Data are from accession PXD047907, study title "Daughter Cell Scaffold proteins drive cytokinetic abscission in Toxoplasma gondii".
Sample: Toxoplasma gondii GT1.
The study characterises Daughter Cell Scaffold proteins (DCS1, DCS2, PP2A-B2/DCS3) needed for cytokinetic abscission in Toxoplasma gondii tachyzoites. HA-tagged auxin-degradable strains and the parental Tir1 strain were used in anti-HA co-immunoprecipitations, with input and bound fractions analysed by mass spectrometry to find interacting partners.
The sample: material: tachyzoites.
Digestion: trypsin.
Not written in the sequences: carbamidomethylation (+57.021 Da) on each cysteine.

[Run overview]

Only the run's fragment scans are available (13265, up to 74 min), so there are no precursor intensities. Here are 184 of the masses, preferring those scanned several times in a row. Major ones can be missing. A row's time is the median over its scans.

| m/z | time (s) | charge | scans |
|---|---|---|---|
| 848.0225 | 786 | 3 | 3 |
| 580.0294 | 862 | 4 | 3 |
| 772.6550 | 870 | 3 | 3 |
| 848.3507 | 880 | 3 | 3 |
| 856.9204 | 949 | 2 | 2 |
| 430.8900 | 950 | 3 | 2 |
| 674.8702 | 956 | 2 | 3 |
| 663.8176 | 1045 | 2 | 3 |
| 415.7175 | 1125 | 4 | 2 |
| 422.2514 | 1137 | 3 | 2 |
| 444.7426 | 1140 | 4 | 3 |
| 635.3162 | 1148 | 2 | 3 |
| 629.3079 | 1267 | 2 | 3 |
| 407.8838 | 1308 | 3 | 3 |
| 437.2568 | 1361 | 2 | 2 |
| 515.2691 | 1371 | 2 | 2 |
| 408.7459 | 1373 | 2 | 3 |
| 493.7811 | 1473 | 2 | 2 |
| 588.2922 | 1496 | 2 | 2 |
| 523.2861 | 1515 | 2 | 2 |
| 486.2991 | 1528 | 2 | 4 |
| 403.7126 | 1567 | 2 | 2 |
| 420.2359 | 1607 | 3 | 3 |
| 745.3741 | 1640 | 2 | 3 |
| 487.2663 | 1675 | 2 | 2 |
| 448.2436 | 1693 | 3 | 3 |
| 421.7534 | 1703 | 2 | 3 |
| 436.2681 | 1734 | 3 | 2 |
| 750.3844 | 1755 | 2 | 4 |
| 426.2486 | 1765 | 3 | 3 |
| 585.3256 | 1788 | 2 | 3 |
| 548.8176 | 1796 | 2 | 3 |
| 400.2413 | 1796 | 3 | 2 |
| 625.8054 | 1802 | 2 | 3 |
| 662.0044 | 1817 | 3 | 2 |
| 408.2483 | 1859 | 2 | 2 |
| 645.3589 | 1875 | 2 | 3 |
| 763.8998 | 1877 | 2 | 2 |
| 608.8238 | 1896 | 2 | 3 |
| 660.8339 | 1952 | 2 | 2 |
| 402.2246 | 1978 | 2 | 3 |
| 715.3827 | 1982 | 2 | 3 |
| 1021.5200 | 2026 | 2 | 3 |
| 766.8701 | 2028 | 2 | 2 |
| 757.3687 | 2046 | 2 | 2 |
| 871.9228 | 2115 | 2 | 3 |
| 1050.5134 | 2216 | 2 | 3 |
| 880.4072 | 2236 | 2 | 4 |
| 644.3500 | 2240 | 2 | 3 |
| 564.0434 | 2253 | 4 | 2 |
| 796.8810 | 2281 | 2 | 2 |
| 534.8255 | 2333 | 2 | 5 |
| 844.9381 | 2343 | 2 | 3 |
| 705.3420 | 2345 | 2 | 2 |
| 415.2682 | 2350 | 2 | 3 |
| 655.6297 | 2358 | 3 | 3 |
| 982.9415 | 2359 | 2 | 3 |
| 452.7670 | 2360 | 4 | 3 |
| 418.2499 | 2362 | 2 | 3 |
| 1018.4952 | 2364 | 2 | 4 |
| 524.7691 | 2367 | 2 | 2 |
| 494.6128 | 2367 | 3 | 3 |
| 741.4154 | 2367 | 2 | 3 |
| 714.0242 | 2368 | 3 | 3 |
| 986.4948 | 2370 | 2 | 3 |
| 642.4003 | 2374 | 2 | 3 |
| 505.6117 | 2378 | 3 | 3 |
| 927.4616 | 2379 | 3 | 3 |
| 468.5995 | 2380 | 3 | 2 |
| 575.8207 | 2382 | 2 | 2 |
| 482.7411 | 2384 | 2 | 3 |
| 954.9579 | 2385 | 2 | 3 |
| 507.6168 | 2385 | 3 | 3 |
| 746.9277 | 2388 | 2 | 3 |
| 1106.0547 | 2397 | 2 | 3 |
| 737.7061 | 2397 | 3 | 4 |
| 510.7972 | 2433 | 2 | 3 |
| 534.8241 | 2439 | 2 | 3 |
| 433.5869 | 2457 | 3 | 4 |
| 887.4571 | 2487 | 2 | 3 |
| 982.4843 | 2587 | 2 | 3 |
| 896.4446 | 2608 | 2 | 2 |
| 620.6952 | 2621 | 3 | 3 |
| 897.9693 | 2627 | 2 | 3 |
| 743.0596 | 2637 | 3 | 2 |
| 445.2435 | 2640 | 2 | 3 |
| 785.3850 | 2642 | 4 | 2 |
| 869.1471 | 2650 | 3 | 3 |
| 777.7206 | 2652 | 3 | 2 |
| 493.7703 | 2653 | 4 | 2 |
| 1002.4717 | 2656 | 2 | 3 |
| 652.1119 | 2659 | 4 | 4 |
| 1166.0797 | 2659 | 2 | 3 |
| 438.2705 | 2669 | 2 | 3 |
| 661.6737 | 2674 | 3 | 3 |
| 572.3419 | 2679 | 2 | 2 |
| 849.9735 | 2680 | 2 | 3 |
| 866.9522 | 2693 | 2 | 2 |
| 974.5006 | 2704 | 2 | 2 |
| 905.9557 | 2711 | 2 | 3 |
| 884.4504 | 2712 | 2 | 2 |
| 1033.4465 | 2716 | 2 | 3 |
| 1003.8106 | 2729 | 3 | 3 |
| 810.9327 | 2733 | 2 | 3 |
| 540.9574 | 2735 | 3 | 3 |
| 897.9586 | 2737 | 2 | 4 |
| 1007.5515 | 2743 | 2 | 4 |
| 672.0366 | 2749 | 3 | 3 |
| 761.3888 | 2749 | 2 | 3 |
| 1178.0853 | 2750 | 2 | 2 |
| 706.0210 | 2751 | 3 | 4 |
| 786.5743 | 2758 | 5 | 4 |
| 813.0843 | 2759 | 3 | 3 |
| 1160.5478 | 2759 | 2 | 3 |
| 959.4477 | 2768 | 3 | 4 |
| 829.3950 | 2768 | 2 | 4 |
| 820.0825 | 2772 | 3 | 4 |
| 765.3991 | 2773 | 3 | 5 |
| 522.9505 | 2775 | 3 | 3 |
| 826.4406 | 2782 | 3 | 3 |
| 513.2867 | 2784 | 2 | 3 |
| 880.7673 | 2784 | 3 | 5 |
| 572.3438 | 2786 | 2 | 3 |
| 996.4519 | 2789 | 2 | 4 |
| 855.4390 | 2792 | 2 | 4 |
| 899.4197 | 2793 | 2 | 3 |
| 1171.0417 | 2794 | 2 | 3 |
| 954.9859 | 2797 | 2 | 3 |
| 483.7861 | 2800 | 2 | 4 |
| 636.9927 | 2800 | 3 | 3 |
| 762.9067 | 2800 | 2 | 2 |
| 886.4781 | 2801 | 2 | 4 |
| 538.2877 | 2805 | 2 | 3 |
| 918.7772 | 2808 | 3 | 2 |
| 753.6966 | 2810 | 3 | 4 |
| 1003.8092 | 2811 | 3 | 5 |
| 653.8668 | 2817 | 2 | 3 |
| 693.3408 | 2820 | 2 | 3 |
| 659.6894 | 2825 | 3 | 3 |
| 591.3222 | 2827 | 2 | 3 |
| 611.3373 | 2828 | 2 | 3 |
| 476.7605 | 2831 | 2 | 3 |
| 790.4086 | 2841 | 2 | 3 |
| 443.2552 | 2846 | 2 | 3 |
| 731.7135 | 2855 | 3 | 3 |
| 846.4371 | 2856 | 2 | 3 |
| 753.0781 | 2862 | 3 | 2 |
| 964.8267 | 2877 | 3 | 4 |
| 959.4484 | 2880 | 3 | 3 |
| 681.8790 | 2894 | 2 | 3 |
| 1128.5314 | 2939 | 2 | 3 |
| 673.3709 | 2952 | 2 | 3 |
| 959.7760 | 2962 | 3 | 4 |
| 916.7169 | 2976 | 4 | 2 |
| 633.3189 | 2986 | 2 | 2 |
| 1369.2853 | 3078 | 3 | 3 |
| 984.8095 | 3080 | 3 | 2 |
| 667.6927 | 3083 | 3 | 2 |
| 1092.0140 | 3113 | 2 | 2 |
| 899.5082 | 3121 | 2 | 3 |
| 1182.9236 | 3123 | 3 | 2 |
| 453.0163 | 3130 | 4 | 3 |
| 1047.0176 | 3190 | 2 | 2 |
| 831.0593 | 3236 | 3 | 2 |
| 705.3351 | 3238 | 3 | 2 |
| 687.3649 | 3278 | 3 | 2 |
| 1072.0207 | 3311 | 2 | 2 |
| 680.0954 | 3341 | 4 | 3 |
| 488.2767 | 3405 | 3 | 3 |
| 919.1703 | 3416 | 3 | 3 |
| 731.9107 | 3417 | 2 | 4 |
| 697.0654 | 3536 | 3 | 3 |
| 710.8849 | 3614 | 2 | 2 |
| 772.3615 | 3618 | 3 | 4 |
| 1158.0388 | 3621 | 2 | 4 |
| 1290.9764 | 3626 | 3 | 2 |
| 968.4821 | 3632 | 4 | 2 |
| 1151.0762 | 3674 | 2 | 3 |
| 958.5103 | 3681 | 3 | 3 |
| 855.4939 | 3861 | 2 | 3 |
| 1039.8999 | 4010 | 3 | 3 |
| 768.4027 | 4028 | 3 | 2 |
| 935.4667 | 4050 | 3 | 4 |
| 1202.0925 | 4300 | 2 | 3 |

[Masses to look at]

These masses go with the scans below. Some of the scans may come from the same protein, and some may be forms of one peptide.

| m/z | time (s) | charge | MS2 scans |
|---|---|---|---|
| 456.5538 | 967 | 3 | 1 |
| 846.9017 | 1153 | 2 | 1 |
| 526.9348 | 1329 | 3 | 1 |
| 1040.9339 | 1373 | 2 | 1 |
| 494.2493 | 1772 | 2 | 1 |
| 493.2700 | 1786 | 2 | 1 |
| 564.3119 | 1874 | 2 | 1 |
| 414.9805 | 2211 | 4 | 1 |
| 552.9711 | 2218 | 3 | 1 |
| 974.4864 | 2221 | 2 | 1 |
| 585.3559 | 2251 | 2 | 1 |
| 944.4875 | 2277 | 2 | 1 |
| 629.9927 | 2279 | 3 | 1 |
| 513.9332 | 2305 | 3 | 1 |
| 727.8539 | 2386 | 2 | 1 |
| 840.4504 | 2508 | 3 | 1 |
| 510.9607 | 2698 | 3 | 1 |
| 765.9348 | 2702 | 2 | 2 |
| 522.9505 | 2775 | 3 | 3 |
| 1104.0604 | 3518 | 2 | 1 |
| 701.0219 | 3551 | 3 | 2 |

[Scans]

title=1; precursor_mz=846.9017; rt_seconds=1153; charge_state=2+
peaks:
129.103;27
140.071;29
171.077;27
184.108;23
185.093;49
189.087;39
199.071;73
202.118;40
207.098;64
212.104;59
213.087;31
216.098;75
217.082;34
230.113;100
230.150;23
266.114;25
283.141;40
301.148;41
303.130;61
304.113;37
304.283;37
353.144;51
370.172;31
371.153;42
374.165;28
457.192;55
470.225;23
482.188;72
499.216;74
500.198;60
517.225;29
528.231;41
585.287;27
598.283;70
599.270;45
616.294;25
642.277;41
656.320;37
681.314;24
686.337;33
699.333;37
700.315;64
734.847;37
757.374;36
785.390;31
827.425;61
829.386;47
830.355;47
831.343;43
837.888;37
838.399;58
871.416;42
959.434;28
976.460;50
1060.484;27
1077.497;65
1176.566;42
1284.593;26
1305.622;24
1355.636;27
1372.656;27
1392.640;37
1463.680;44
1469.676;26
Assigned peaks:
207.10	y2 +TS
976.46	y9
1077.50	y10 +T
1176.57	y11 +V
1305.62	y12 +E
1392.64	y13 +S
1463.68	y14 +A
230.11	b2 +QT
301.15	b3 +A
517.23	b5 +SE
616.29	b6 +V
1372.66	b13
189.09	y2-18
303.13	y3-18
304.11	y3-17
374.17	y4-18
830.36	y8-18
831.34	y8-17
959.43	y9-17
1060.48	y10-17
212.10	b2-18
213.09	b2-17
283.14	b3-18
370.17	b4-18
371.15	b4-17
499.22	b5-18
500.20	b5-17
598.28	b6-18
599.27	b6-17
699.33	b7-18
700.32	b7-17
827.43	b8-18
1284.59	b12-17
1355.64	b13-17
1469.68	b14-17
734.85	b14-18^2+
202.12	a2
837.89	precursor-18^2+
838.40	precursor-17^2+
199.07	int. SE-18
216.10	int. NT
217.08	int. SE
230.15	int. TK
457.19	int. PTEE
528.23	int. PTEEA
Assignment: QTASEVTKPTEEANTS
Estimated probability: 0.99
Alternative assignments: n/a
From: Uncharacterized protein (TGGT1_225540, S7UX33)

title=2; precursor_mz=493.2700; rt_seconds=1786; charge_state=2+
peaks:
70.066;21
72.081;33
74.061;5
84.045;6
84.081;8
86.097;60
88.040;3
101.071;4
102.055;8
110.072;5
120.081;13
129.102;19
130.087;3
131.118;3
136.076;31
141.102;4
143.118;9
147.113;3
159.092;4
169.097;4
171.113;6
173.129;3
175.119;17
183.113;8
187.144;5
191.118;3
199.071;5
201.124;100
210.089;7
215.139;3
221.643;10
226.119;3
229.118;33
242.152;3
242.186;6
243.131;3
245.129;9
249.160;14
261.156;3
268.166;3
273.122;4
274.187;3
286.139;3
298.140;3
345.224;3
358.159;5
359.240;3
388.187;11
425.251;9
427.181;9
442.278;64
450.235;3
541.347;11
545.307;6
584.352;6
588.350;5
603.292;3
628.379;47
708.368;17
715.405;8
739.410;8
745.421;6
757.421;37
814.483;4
Assigned peaks:
175.12	y1 +R
274.19	y2 +V
345.22	y3 +A
442.28	y4 +P
221.64	y4^2+
541.35	y5 +V
628.38	y6 +S
757.42	y7 +E
229.12	b2 +DL
358.16	b3 +E
425.25	y4-17
739.41	y7-18
427.18	b4-18
88.04	a1
201.12	a2
141.10	int. PA-28
143.12	int. AV-28
169.10	int. PA
171.11	int. AV
268.17	int. VPA
70.07	imm. P
72.08	imm. V
84.05	imm. E-18
86.10	imm. L/I
102.06	imm. E
Assignment: DLESVPAVR
Estimated probability: 0.99
Alternative assignments: n/a
From: MCM2/3/5 family protein (TGGT1_216730, S7VUI4)

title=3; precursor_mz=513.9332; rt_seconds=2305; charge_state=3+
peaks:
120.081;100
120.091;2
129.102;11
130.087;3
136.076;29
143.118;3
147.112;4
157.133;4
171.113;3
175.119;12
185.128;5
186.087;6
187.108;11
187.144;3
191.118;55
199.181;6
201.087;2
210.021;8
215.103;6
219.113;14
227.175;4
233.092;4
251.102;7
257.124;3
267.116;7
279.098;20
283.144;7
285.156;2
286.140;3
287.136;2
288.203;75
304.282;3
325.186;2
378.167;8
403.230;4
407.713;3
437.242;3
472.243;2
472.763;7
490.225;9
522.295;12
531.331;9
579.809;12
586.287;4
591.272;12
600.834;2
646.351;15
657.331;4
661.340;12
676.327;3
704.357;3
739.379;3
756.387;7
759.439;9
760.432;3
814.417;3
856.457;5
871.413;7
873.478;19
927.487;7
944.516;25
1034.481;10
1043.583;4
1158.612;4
Assigned peaks:
175.12	y1 +R
288.20	y2 +I
403.23	y3 +D
531.33	y4 +K
646.35	y5 +D
759.44	y6 +L
873.48	y7 +N
437.24	y7^2+
944.52	y8 +A
472.76	y8^2+
1043.58	y9 +V
522.30	y9^2+
1158.61	y10 +D
579.81	y10^2+
661.34	y11^2+ +Y
219.11	b2 +AF
856.46	y7-17
927.49	y8-17
191.12	a2
143.12	int. VA-28
171.11	int. VA
186.09	int. AN
187.11	int. DV-28
215.10	int. DV
251.10	int. YD-28
279.10	int. YD
285.16	int. VAN
286.14	int. DVA
378.17	int. YDV
472.24	int. LDKD
120.08	imm. F
136.08	imm. Y
Assignment: AFYDVANLDKDIR
Estimated probability: 0.99
Alternative assignments: n/a
From: MCM2/3/5 family protein (TGGT1_216730, S7VUI4)

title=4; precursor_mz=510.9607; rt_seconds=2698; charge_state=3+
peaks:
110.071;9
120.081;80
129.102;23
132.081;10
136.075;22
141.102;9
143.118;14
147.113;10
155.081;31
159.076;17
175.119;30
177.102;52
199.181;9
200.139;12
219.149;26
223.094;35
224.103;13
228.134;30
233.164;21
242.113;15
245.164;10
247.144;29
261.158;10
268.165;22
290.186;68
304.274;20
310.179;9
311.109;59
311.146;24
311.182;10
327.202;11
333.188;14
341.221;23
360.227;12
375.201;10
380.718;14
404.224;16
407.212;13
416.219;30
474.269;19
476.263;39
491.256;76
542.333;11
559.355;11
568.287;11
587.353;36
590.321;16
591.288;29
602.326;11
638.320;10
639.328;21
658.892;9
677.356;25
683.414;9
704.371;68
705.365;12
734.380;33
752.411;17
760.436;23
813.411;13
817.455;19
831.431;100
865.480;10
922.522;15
Assigned peaks:
175.12	y1 +R
333.19	y3 +TG
404.22	y4 +A
491.26	y5 +S
590.32	y6 +V
677.36	y7 +S
734.38	y8 +G
831.43	y9 +P
416.22	y9^2+
247.14	b2 +FV
360.23	b3 +L
474.27	b4 +N
587.35	b5 +L
407.21	y9-18^2+
683.41	b6-17
219.15	a2
559.36	a5
224.10	int. PGS-18
242.11	int. PGS
268.17	int. IPG
327.20	int. VLN
120.08	imm. F
Assignment: FVLNLIPGSVSATGR
Estimated probability: 0.99
Alternative assignments: n/a
From: MCM2/3/5 family protein (TGGT1_216730, S7VUI4)

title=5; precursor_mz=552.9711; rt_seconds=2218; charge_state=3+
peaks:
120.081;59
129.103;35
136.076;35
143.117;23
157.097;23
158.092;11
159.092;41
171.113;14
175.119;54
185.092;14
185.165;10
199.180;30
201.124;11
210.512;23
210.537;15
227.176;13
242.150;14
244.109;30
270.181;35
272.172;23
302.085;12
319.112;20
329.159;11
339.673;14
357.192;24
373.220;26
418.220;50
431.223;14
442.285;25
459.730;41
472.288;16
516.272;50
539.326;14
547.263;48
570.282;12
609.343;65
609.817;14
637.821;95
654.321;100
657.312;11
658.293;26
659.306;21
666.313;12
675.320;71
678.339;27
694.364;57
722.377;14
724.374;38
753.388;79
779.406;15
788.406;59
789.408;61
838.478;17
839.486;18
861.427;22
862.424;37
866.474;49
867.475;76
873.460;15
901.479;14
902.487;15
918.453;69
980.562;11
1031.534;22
Assigned peaks:
175.12	y1 +R
272.17	y2 +P
373.22	y3 +T
472.29	y4 +V
609.34	y5 +H
724.37	y6 +D
861.43	y7 +H
431.22	y7^2+
918.45	y8 +G
459.73	y8^2+
1031.53	y9 +L
516.27	y9^2+
637.82	y11^2+ +GW
694.36	y12^2+ +L
779.41	y14^2+ +GI
157.10	b2 +VG
270.18	b3 +I
158.09	y1-17
129.10	a2
357.19	int. LGW
159.09	imm. W
Assignment: VGILGWLGHDHVTPR
Estimated probability: 0.99
Alternative assignments: n/a
From: MCM2/3/5 family protein (TGGT1_216730, S7VUI4)

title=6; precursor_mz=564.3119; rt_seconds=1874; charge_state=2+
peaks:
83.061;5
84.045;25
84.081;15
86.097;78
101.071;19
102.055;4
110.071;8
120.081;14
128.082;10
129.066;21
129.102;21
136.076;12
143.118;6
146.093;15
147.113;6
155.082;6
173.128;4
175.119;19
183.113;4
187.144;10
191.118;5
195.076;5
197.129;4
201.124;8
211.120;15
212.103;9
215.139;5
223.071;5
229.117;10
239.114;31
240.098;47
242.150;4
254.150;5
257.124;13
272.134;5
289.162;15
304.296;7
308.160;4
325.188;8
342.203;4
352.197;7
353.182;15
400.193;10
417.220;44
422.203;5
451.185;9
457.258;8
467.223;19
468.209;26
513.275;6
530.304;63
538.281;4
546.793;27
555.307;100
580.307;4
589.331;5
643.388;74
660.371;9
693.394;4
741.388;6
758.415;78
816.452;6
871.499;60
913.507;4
Assigned peaks:
175.12	y1 +R
289.16	y2 +N
417.22	y3 +Q
530.30	y4 +L
643.39	y5 +L
758.42	y6 +D
871.50	y7 +L
257.12	b2 +QQ
272.13	y2-17
400.19	y3-17
513.28	y4-17
741.39	y6-17
239.11	b2-18
240.10	b2-17
352.20	b3-18
353.18	b3-17
467.22	b4-18
468.21	b4-17
580.31	b5-18
693.39	b6-18
101.07	a1
555.31	precursor-18^2+
201.12	int. LD-28
229.12	int. LD
242.15	int. QL
342.20	int. LDL
84.05	imm. Q-17
86.10	imm. L/I
Assignment: QQLDLLQNR
Estimated probability: 0.99
Alternative assignments: n/a
From: MCM2/3/5 family protein (TGGT1_216730, S7VUI4)

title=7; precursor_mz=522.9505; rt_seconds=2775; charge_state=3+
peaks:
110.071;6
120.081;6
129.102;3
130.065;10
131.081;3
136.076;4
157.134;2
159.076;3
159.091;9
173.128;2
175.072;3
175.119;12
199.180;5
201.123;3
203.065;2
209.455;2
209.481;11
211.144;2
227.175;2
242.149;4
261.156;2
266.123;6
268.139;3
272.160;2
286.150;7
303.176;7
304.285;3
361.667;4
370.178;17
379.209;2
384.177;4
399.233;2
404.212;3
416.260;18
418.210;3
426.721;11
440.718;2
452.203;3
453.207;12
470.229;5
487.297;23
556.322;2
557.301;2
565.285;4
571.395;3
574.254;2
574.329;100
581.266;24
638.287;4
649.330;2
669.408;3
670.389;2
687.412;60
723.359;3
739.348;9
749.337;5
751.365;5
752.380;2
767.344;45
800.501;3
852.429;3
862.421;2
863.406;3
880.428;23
Assigned peaks:
175.12	y1 +R
303.18	y2 +Q
416.26	y3 +L
487.30	y4 +A
574.33	y5 +S
687.41	y6 +I
800.50	y7 +I
203.07	b2 +DS
453.21	b4 +IH
581.27	b5 +Q
767.34	b6 +W
384.18	b6^2+
880.43	b7 +I
440.72	b7^2+
286.15	y2-17
399.23	y3-17
556.32	y5-18
557.30	y5-17
669.41	y6-18
670.39	y6-17
749.34	b6-18
862.42	b7-18
863.41	b7-17
175.07	a2
739.35	a6
852.43	a7
131.08	int. SA-28
159.08	int. SA
173.13	int. SI-28
199.18	int. II-28
201.12	int. SI
227.18	int. II
242.15	int. LQ
266.12	int. HQ
272.16	int. ISA
379.21	int. IHQ
452.20	int. HQW
565.29	int. IHQW
110.07	imm. H
159.09	imm. W
Assignment: DSIHQWIISALQR
Estimated probability: 0.99
Alternative assignments: n/a
From: MCM2/3/5 family protein (TGGT1_216730, S7VUI4)

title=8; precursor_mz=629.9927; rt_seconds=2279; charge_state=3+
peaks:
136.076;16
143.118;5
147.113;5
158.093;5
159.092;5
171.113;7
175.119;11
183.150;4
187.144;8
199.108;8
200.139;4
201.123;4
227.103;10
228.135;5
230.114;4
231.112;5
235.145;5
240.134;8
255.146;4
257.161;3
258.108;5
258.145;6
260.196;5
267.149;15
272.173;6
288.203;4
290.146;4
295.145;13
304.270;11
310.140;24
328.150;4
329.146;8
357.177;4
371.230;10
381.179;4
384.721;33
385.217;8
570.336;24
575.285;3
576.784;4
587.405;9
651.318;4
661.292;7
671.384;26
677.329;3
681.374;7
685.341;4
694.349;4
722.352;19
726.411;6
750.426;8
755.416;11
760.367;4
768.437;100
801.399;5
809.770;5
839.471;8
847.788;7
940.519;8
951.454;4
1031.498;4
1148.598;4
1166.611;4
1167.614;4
Assigned peaks:
175.12	y1 +R
272.17	y2 +P
257.16	y4^2+ +QL
570.34	y5 +G
671.38	y6 +T
768.44	y7 +P
384.72	y7^2+
839.47	y8 +A
940.52	y9 +T
1166.61	y11 +PE
295.15	b2 +FF
651.32	b5 +VQE
722.35	b6 +A
158.09	y1-17
255.15	y2-17
750.43	y7-18
1148.60	y11-18
801.40	b7-18
267.15	a2
171.11	int. PT-28
199.11	int. PT
200.14	int. VQ-28
227.10	int. PE
228.14	int. VQ
230.11	int. QE-28
258.11	int. QE
310.14	int. PET-18
328.15	int. PET
329.15	int. QEA
357.18	int. VQE
1167.61	y11 isotope
Assignment: FFVQEAPETAPTGQLPR
Estimated probability: 0.99
Alternative assignments: n/a
From: MCM2/3/5 family protein (TGGT1_216730, S7VUI4)

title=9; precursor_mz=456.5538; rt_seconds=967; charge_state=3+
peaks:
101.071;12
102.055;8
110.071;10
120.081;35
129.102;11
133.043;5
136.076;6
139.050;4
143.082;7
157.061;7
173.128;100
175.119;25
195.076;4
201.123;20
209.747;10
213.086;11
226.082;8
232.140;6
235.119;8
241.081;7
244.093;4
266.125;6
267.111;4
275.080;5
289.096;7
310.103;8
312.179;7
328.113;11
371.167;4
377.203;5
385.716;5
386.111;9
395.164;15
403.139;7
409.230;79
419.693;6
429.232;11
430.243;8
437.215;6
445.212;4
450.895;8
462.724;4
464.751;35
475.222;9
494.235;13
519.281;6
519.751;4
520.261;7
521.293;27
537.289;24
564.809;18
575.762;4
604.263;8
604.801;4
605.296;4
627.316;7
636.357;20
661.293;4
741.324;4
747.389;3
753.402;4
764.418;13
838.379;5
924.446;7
Assigned peaks:
175.12	y1 +R
312.18	y2 +H
409.23	y3 +P
537.29	y4 +Q
636.36	y5 +V
764.42	y6 +Q
924.45	y7 +C
462.72	y7^2+
519.75	y8^2+ +N
201.12	b2 +SL
519.28	y4-18
520.26	y4-17
747.39	y6-17
575.76	y9-17^2+
173.13	a2
226.08	int. EN-18
235.12	int. PH
244.09	int. EN
275.08	int. NC
289.10	int. CQ
403.14	int. NCQ
101.07	imm. Q
102.06	imm. E
110.07	imm. H
133.04	imm. C(cam)
Assignment: SLENCQVQPHR
Estimated probability: 0.99
Alternative assignments: n/a
From: MCM2/3/5 family protein (TGGT1_216730, S7VUI4)

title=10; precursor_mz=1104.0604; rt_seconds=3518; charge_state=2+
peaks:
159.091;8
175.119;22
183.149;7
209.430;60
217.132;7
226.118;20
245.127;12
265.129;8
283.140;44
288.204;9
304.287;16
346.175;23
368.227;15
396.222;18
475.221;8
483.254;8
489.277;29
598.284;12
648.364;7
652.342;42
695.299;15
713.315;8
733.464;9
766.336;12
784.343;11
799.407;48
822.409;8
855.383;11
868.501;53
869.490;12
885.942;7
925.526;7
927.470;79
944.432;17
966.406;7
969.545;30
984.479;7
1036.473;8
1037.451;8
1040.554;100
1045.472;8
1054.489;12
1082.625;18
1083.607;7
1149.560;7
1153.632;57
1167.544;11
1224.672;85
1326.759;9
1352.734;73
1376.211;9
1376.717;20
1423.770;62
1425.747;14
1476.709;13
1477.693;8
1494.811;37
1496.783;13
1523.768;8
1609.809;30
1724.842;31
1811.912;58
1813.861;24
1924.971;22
Assigned peaks:
175.12	y1 +R
288.20	y2 +I
489.28	y4 +SN
652.34	y5 +Y
799.41	y6 +F
927.47	y7 +Q
1040.55	y8 +I
1153.63	y9 +I
1224.67	y10 +A
1352.73	y11 +Q
1423.77	y12 +A
1494.81	y13 +A
1609.81	y14 +D
1724.84	y15 +D
1811.91	y16 +S
1924.97	y17 +L
283.14	b3 +GPQ
396.22	b4 +L
483.25	b5 +S
598.28	b6 +D
713.32	b7 +D
784.34	b8 +A
855.38	b9 +A
1054.49	b11 +QA
1167.54	b12 +I
265.13	b3-18
695.30	b7-18
766.34	b8-18
966.41	b10-17
1036.47	b11-18
1037.45	b11-17
1149.56	b12-18
368.23	a4
226.12	int. PQ
Assignment: GPQLSDDAAQAIIQFYSNIR
Estimated probability: 0.99
Alternative assignments: n/a
From: MCM2/3/5 family protein (TGGT1_216730, S7VUI4)

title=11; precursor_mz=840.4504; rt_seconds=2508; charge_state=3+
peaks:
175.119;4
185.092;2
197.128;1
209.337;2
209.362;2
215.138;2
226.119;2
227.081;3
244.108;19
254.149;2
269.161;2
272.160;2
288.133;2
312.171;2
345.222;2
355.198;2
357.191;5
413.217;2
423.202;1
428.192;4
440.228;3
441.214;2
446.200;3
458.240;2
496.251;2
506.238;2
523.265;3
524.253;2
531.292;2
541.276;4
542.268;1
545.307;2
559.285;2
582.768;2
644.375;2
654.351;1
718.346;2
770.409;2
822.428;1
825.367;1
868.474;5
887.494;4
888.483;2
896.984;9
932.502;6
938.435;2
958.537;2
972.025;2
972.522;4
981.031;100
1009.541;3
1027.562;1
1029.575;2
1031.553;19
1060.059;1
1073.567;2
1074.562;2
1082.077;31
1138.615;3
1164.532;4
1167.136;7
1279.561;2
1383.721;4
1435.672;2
Assigned peaks:
175.12	y1 +R
345.22	y3 +AV
545.31	y5 +AE
644.38	y6 +V
887.49	y9 +GSV
958.54	y10 +A
1029.58	y11 +A
1383.72	y14 +PQE
770.41	y15^2+ +R
868.47	y17^2+ +PV
896.98	y18^2+ +G
932.50	y19^2+ +A
981.03	y20^2+ +P
1031.55	y21^2+ +T
1082.08	y22^2+ +T
1138.62	y23^2+ +I
1167.14	y24^2+ +G
244.11	b2 +WG
357.19	b3 +I
458.24	b4 +T
559.29	b5 +T
888.48	y18-17^2+
972.03	y20-18^2+
972.52	y20-17^2+
1073.57	y22-17^2+
440.23	b4-18
541.28	b5-18
531.29	a5
197.13	int. PV
215.14	int. IT
226.12	int. PQ
254.15	int. GPV
272.16	int. GIT
Assignment: WGITTPAGPVRPQEAAGSVVAEAVR
Estimated probability: 0.99
Alternative assignments: n/a
From: Uncharacterized protein (TGGT1_225540, S7UX33)

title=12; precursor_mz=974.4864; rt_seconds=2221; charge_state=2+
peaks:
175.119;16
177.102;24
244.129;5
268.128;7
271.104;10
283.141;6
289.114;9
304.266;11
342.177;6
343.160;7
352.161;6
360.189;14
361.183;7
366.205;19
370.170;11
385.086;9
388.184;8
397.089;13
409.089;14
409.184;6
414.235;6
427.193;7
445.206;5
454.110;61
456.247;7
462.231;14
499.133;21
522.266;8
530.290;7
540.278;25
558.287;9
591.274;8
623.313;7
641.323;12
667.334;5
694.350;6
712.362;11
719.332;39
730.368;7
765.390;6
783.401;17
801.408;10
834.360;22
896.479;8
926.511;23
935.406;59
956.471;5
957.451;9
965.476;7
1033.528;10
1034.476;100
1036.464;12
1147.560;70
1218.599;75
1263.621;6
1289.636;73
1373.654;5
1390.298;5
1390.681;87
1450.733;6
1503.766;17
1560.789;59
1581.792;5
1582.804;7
Assigned peaks:
175.12	y1 +R
361.18	y3 +GE
462.23	y4 +T
591.27	y5 +E
719.33	y6 +Q
834.36	y7 +D
935.41	y8 +T
1034.48	y9 +V
1147.56	y10 +I
1218.60	y11 +A
1289.64	y12 +A
1390.68	y13 +T
1503.77	y14 +L
1560.79	y15 +G
289.11	b4
388.18	b5 +V
445.21	b6 +G
558.29	b7 +L
730.37	b9 +TA
801.41	b10 +A
1373.65	y13-17
271.10	b4-18
370.17	b5-18
427.19	b6-18
540.28	b7-18
641.32	b8-18
712.36	b9-18
783.40	b10-18
896.48	b11-18
360.19	a5
530.29	a7
965.48	precursor-18^2+
244.13	int. SGV
Assignment: GSSGVGLTAAIVTDQETGER
Estimated probability: 0.99
Alternative assignments: n/a
From: MCM2/3/5 family protein (TGGT1_216730, S7VUI4)

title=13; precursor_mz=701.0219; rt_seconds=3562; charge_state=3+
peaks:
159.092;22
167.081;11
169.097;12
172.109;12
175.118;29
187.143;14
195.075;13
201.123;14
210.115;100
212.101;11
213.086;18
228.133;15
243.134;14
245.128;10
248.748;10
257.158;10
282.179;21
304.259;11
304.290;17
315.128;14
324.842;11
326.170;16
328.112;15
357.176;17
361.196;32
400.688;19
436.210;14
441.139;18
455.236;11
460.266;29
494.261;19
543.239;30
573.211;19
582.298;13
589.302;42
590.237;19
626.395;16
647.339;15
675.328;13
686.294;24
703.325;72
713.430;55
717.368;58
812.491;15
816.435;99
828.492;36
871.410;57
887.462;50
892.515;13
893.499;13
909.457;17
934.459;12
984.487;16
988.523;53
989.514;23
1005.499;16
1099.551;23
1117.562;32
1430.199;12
Assigned peaks:
175.12	y1 +R
361.20	y2 +W
460.27	y3 +V
589.30	y4 +E
717.37	y5 +Q
816.44	y6 +V
887.46	y7 +A
988.52	y8 +T
1117.56	y9 +E
212.10	b2 +NP
590.24	b5 +CFA
703.33	b6 +L
871.41	b8 +PA
984.49	b9 +L
1099.55	y9-18
195.08	b2-17
573.21	b5-17
686.29	b6-17
675.33	a6
169.10	int. PA
228.13	int. VQ
243.13	int. LE
282.18	int. ALP
357.18	int. VQE
159.09	imm. W
Assignment: NPCFALPALETAVQEVWR
Estimated probability: 0.99
Alternative assignments: n/a
From: MCM2/3/5 family protein (TGGT1_216730, S7VUI4)

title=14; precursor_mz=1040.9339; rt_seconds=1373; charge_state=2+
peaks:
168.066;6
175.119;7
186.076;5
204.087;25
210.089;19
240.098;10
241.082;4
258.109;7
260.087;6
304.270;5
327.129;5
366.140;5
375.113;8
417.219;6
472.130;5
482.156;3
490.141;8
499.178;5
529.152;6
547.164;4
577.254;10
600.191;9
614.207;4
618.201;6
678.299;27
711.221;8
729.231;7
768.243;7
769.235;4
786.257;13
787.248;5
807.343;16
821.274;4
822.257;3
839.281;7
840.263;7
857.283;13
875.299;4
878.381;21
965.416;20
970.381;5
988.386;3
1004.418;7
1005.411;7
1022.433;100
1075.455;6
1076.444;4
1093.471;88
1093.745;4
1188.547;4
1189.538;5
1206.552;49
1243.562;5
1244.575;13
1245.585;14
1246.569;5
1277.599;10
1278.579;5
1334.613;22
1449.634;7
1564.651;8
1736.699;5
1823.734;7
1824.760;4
Assigned peaks:
175.12	y1 +R
417.22	y3 +NQ
577.25	y4 +C
678.30	y5 +T
807.34	y6 +E
878.38	y7 +A
965.42	y8 +S
1022.43	y9 +G
1093.47	y10 +A
1206.55	y11 +L
1277.60	y12 +A
1334.61	y13 +G
1449.63	y14 +D
1564.65	y15 +D
1736.70	y17 +GD
1823.73	y18 +S
258.11	b2 +EQ
875.30	b9
988.39	b10 +L
1004.42	y9-18
1005.41	y9-17
1075.46	y10-18
1076.44	y10-17
1188.55	y11-18
1189.54	y11-17
240.10	b2-18
241.08	b2-17
327.13	b3-18
499.18	b5-18
614.21	b6-18
729.23	b7-18
786.26	b8-18
787.25	b8-17
857.28	b9-18
970.38	b10-18
260.09	int. SGD
375.11	int. SGDD
Assignment: EQSGDDDGALAGSAETCNQR
Estimated probability: 0.99
Alternative assignments: n/a
From: MCM2/3/5 family protein (TGGT1_216730, S7VUI4)

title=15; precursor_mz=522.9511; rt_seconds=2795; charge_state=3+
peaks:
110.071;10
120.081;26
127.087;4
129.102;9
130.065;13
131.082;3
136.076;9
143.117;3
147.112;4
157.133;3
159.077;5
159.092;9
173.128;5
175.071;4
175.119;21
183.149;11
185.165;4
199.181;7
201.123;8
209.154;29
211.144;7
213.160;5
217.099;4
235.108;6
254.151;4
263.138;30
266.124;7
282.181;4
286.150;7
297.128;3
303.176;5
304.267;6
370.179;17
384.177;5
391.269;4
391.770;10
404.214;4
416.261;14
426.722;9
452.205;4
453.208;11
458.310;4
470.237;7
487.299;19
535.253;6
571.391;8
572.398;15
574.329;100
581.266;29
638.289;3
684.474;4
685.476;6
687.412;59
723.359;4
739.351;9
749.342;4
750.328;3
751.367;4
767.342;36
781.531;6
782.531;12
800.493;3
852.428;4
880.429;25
Same precursor as scan 7 and at about the same time. Shared peaks include scan 7's b7, y1, y2, y3, y4, y5, y6 and y7.
Assigned peaks:
175.12	y1 +R
303.18	y2 +Q
416.26	y3 +L
487.30	y4 +A
574.33	y5 +S
687.41	y6 +I
800.49	y7 +I
453.21	b4
581.27	b5 +Q
767.34	b6 +W
384.18	b6^2+
880.43	b7 +I
286.15	y2-17
749.34	b6-18
750.33	b6-17
175.07	a2
739.35	a6
852.43	a7
131.08	int. SA-28
159.08	int. SA
173.13	int. SI-28
201.12	int. SI
266.12	int. HQ
452.21	int. HQW
110.07	imm. H
159.09	imm. W
Assignment: DSIHQWIISALQR
Estimated probability: 0.99
Alternative assignments: n/a
From: MCM2/3/5 family protein (TGGT1_216730, S7VUI4)

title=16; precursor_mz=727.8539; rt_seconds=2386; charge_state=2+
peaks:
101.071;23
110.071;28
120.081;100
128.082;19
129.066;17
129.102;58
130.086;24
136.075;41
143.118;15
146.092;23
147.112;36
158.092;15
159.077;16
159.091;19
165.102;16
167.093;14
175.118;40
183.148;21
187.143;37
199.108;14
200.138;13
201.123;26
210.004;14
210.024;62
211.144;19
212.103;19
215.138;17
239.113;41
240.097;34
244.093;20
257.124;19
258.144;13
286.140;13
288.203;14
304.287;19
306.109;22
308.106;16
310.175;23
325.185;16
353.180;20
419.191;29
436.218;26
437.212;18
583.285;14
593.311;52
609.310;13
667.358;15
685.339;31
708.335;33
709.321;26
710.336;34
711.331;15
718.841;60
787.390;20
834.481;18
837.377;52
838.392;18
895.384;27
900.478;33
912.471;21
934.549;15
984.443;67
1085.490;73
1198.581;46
Assigned peaks:
175.12	y1 +R
593.31	y5
708.34	y6 +D
837.38	y7 +E
419.19	y7^2+
984.44	y8 +F
1085.49	y9 +T
1198.58	y10 +L
257.12	b2 +QQ
158.09	y1-17
239.11	b2-18
240.10	b2-17
353.18	b3-17
101.07	a1
718.84	precursor-18^2+
120.08	imm. F
Assignment: QQLTFEDSLMSR
Estimated probability: 0.99
Alternative assignments: n/a
From: MCM2/3/5 family protein (TGGT1_216730, S7VUI4)

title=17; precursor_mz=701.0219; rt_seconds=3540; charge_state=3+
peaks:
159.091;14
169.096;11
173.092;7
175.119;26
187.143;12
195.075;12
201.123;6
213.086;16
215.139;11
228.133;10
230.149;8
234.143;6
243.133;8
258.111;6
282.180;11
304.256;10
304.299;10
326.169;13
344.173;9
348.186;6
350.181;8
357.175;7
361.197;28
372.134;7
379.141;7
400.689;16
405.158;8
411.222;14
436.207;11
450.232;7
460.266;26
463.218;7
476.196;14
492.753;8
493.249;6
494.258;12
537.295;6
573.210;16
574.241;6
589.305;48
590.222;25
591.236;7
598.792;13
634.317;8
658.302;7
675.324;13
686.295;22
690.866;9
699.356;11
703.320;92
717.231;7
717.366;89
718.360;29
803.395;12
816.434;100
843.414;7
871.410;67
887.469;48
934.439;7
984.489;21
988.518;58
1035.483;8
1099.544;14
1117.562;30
Same precursor as scan 13 and at about the same time. Shared peaks include that scan's y2, y3, y4, y5, y6, y7, y8 and y9.
Assigned peaks:
175.12	y1 +R
361.20	y2 +W
460.27	y3 +V
589.31	y4 +E
717.37	y5 +Q
816.43	y6 +V
887.47	y7 +A
988.52	y8 +T
1117.56	y9 +E
372.13	b3 +NPC
703.32	b6 +FAL
871.41	b8 +PA
984.49	b9 +L
344.17	y2-17
699.36	y5-18
350.18	y5-18^2+
1099.54	y9-18
690.87	y12-18^2+
195.08	b2-17
573.21	b5-17
686.30	b6-17
675.32	a6
843.41	a8
169.10	int. PA
173.09	int. TA
215.14	int. LE-28
228.13	int. VQ
243.13	int. LE
282.18	int. ALP
357.18	int. VQE
379.14	int. CFA
405.16	int. PCF
411.22	int. PALE
476.20	int. PCFA
159.09	imm. W
Assignment: NPCFALPALETAVQEVWR
Estimated probability: 0.99
Alternative assignments: n/a
From: MCM2/3/5 family protein (TGGT1_216730, S7VUI4)

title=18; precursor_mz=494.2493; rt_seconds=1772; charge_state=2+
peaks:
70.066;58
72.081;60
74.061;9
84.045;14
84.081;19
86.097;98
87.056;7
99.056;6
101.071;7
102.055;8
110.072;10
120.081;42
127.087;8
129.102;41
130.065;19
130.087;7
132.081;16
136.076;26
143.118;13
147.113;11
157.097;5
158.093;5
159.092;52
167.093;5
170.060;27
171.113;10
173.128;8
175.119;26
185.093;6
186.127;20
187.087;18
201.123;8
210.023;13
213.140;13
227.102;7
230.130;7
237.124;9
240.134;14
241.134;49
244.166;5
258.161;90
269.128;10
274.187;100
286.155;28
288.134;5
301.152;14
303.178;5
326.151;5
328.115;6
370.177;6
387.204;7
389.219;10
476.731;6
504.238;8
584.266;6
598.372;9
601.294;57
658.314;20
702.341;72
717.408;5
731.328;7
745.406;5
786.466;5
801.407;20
Assigned peaks:
175.12	y1 +R
274.19	y2 +V
389.22	y3 +D
504.24	y4 +D
601.29	y5 +P
301.15	y5^2+
702.34	y6 +T
801.41	y7 +V
286.16	b2 +WV
387.20	b3 +T
158.09	y1-17
584.27	y5-17
258.16	a2
173.13	int. VT-28
201.12	int. VT
328.12	int. PDD
70.07	imm. P
72.08	imm. V
74.06	imm. T
159.09	imm. W
Assignment: WVTPDDVR
Estimated probability: 0.99
Alternative assignments: n/a
From: MCM2/3/5 family protein (TGGT1_216730, S7VUI4)

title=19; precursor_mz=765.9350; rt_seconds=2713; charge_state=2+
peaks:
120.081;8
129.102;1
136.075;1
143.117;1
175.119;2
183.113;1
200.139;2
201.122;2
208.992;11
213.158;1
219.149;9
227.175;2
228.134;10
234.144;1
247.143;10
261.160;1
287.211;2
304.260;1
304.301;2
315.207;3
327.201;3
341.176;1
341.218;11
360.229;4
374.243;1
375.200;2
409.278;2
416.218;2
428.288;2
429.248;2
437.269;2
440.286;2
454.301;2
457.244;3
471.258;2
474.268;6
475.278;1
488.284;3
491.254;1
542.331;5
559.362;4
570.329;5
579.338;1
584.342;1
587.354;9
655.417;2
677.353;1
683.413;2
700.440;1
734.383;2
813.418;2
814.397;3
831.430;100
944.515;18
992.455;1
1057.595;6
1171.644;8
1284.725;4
Same neutral mass as scan 4, in a different charge state and at about the same time. Recurring here: that scan's b4, b5, y1, y5, y7, y8, y9 and y9^2+.
Assigned peaks:
175.12	y1 +R
491.25	y5
677.35	y7 +SV
734.38	y8 +G
831.43	y9 +P
416.22	y9^2+
944.52	y10 +I
1057.60	y11 +L
1171.64	y12 +N
1284.73	y13 +L
247.14	b2 +FV
360.23	b3 +L
474.27	b4 +N
587.35	b5 +L
700.44	b6 +I
813.42	y9-18
814.40	y9-17
457.24	b4-17
570.33	b5-17
683.41	b6-17
219.15	a2
559.36	a5
200.14	int. LN-28
213.16	int. VL
227.18	int. LI
228.13	int. LN
327.20	int. VLN
341.22	int. LNL
440.29	int. VLNL
454.30	int. LNLI
120.08	imm. F
Assignment: FVLNLIPGSVSATGR
Estimated probability: 0.99
Alternative assignments: n/a
From: MCM2/3/5 family protein (TGGT1_216730, S7VUI4)

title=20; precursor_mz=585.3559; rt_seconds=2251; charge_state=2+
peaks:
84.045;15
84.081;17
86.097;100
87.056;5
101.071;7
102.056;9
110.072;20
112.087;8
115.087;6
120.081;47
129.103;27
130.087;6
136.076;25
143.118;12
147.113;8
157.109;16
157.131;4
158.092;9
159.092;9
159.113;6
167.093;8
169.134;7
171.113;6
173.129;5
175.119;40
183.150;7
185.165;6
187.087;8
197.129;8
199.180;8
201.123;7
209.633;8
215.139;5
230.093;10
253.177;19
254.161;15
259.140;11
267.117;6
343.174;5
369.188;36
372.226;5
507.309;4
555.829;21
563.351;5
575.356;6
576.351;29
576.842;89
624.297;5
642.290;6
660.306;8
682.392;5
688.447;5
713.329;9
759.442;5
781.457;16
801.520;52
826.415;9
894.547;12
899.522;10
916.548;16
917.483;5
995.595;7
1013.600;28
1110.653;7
Assigned peaks:
175.12	y1 +R
575.36	y5
801.52	y7 +LL
916.55	y8 +D
1013.60	y9 +P
507.31	y9^2+
254.16	b2 +RP
369.19	b3 +D
682.39	b6 +LLS
781.46	b7 +V
894.55	b8 +L
995.60	b9 +T
157.11	y1-18
158.09	y1-17
259.14	y2-17
372.23	y3-17
899.52	y8-17
576.35	precursor-18^2+
576.84	precursor-17^2+
173.13	int. LS-28
197.13	int. LT-18
201.12	int. LS
215.14	int. LT
86.10	imm. L/I
112.09	imm. R-17
Assignment: RPDLLSVLTR
Estimated probability: 0.99
Alternative assignments: n/a
From: MCM2/3/5 family protein (TGGT1_216730, S7VUI4)

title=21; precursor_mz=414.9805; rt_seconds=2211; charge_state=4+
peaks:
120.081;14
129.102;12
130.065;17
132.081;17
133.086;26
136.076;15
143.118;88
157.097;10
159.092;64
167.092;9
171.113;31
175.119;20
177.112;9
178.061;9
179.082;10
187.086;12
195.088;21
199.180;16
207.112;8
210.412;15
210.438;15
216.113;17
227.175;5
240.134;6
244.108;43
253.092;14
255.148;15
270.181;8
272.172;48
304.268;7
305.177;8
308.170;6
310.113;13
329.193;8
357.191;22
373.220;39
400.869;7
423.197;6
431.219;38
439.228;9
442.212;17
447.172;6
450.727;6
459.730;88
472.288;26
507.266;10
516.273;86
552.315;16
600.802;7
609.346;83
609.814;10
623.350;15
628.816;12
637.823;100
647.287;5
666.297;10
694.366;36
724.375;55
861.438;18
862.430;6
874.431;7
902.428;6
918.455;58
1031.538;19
The same neutral mass as scan 5, in a different charge state and at about the same time. Recurring here: scan 5's y7, y7^2+, y8, y8^2+, y9, y9^2+, y11^2+ and y12^2+.
Assigned peaks:
175.12	y1 +R
272.17	y2 +P
373.22	y3 +T
472.29	y4 +V
609.35	y5 +H
305.18	y5^2+
724.38	y6 +D
861.44	y7 +H
431.22	y7^2+
918.46	y8 +G
459.73	y8^2+
1031.54	y9 +L
516.27	y9^2+
637.82	y11^2+ +GW
694.37	y12^2+ +L
157.10	b2 +VG
270.18	b3 +I
255.15	y2-17
450.73	y8-18^2+
507.27	y9-18^2+
600.80	y10-17^2+
628.82	y11-18^2+
129.10	a2
143.12	int. GI-28
167.09	int. GH-28
171.11	int. GI
195.09	int. GH
199.18	int. IL-28
216.11	int. GW-28
227.18	int. IL
244.11	int. GW
253.09	int. HD
308.17	int. LGH
310.11	int. GHD
357.19	int. LGW
423.20	int. LGHD
447.17	int. GHDH
159.09	imm. W
Assignment: VGILGWLGHDHVTPR
Estimated probability: 0.99
Alternative assignments: n/a
From: MCM2/3/5 family protein (TGGT1_216730, S7VUI4)

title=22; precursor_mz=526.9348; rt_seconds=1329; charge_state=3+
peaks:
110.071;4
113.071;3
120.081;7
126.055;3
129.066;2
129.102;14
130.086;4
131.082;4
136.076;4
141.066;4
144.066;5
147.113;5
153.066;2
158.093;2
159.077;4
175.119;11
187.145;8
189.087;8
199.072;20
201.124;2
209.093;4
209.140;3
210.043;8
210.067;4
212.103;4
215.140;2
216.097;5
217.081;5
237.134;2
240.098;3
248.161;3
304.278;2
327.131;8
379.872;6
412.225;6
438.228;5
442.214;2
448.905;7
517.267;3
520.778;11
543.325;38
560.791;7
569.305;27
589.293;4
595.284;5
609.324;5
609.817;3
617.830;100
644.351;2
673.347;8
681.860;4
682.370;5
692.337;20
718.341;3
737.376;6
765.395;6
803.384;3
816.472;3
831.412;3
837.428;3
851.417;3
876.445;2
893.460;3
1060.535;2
Assigned peaks:
175.12	y1 +R
543.33	y5
520.78	y9^2+
569.31	y10^2+ +P
617.83	y11^2+ +P
412.23	y11^3+
681.86	y12^2+ +Q
217.08	b2 +DT
158.09	y1-17
560.79	y10-17^2+
673.35	y12-17^2+
199.07	b2-18
327.13	b3-18
189.09	a2
131.08	int. TG-28
141.07	int. TG-18
159.08	int. TG
595.28	int. PPERD
692.34	int. PPPERD
Assignment: DTQPPPERDPTGLR
Estimated probability: 0.90
Alternative assignments: n/a
From: MCM2/3/5 family protein (TGGT1_216730, S7VUI4)

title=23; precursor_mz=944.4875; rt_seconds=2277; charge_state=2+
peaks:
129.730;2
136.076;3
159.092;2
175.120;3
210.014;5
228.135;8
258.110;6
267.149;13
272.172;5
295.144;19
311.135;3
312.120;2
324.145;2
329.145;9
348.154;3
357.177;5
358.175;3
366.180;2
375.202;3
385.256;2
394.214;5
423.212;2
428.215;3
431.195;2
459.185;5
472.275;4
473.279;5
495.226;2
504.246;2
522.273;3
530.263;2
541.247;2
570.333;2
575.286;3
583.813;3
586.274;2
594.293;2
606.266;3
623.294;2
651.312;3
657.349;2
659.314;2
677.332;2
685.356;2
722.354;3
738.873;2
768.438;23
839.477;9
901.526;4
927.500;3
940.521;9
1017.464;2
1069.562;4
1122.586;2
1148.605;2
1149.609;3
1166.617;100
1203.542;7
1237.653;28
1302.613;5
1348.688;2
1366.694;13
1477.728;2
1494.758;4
Same neutral mass as scan 8, in a different charge state and at about the same time. The peaks in common include that scan's b6, y1, y2, y5, y7, y8, y9 and y11.
Assigned peaks:
175.12	y1 +R
272.17	y2 +P
385.26	y3 +L
570.33	y5 +GQ
768.44	y7 +PT
839.48	y8 +A
940.52	y9 +T
1069.56	y10 +E
1166.62	y11 +P
583.81	y11^2+
1237.65	y12 +A
1366.69	y13 +E
1494.76	y14 +Q
295.14	b2 +FF
394.21	b3 +V
522.27	b4 +Q
651.31	b5 +E
722.35	b6 +A
1148.61	y11-18
1348.69	y13-18
1477.73	y14-17
738.87	y14-18^2+
267.15	a2
228.14	int. VQ
258.11	int. QE
311.14	int. QEA-18
329.15	int. QEA
357.18	int. VQE
375.20	int. FVQ
428.22	int. VQEA
504.25	int. FVQE
1149.61	y11-18 isotope
Assignment: FFVQEAPETAPTGQLPR
Estimated probability: 0.99
Alternative assignments: n/a
From: MCM2/3/5 family protein (TGGT1_216730, S7VUI4)

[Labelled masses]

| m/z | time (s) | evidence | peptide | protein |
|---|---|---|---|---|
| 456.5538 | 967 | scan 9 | SLENCQVQPHR | MCM2/3/5 family protein (S7VUI4) |
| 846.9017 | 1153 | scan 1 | QTASEVTKPTEEANTS | Uncharacterized protein (S7UX33) |
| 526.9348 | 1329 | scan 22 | DTQPPPERDPTGLR | MCM2/3/5 family protein (S7VUI4) |
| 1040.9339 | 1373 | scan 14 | EQSGDDDGALAGSAETCNQR | MCM2/3/5 family protein (S7VUI4) |
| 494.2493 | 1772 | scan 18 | WVTPDDVR | MCM2/3/5 family protein (S7VUI4) |
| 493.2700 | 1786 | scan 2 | DLESVPAVR | MCM2/3/5 family protein (S7VUI4) |
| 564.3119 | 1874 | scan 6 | QQLDLLQNR | MCM2/3/5 family protein (S7VUI4) |
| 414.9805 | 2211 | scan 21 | VGILGWLGHDHVTPR | MCM2/3/5 family protein (S7VUI4) |
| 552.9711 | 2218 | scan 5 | VGILGWLGHDHVTPR | MCM2/3/5 family protein (S7VUI4) |
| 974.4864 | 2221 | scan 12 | GSSGVGLTAAIVTDQETGER | MCM2/3/5 family protein (S7VUI4) |
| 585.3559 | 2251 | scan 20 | RPDLLSVLTR | MCM2/3/5 family protein (S7VUI4) |
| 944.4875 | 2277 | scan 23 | FFVQEAPETAPTGQLPR | MCM2/3/5 family protein (S7VUI4) |
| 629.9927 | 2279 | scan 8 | FFVQEAPETAPTGQLPR | MCM2/3/5 family protein (S7VUI4) |
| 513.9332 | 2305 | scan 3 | AFYDVANLDKDIR | MCM2/3/5 family protein (S7VUI4) |
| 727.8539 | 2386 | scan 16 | QQLTFEDSLMSR | MCM2/3/5 family protein (S7VUI4) |
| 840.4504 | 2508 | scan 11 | WGITTPAGPVRPQEAAGSVVAEAVR | Uncharacterized protein (S7UX33) |
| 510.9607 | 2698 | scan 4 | FVLNLIPGSVSATGR | MCM2/3/5 family protein (S7VUI4) |
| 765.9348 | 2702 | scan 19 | FVLNLIPGSVSATGR | MCM2/3/5 family protein (S7VUI4) |
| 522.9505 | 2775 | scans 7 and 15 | DSIHQWIISALQR | MCM2/3/5 family protein (S7VUI4) |
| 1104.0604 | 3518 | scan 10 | GPQLSDDAAQAIIQFYSNIR | MCM2/3/5 family protein (S7VUI4) |
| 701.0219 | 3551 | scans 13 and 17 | NPCFALPALETAVQEVWR | MCM2/3/5 family protein (S7VUI4) |

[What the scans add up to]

- Scans 1 and 11: 2 peptides of Uncharacterized protein (TGGT1_225540, S7UX33). These scans cover residues 116-140 and 470-485 of its 485 residues.
- Scans 2, 3, 4, 5, 6, 7, 8, 9, 10, 12, 13, 14, 15, 16, 17, 18, 19, 20, 21, 22 and 23: 16 peptides of MCM2/3/5 family protein (TGGT1_216730, S7VUI4). These scans cover residues 118-135, 151-170, 195-212, 223-237, 297-323, 340-356, 434-443, 498-532, 608-619, 662-672, 747-766, 818-825 and 958-970 of its 1028 residues.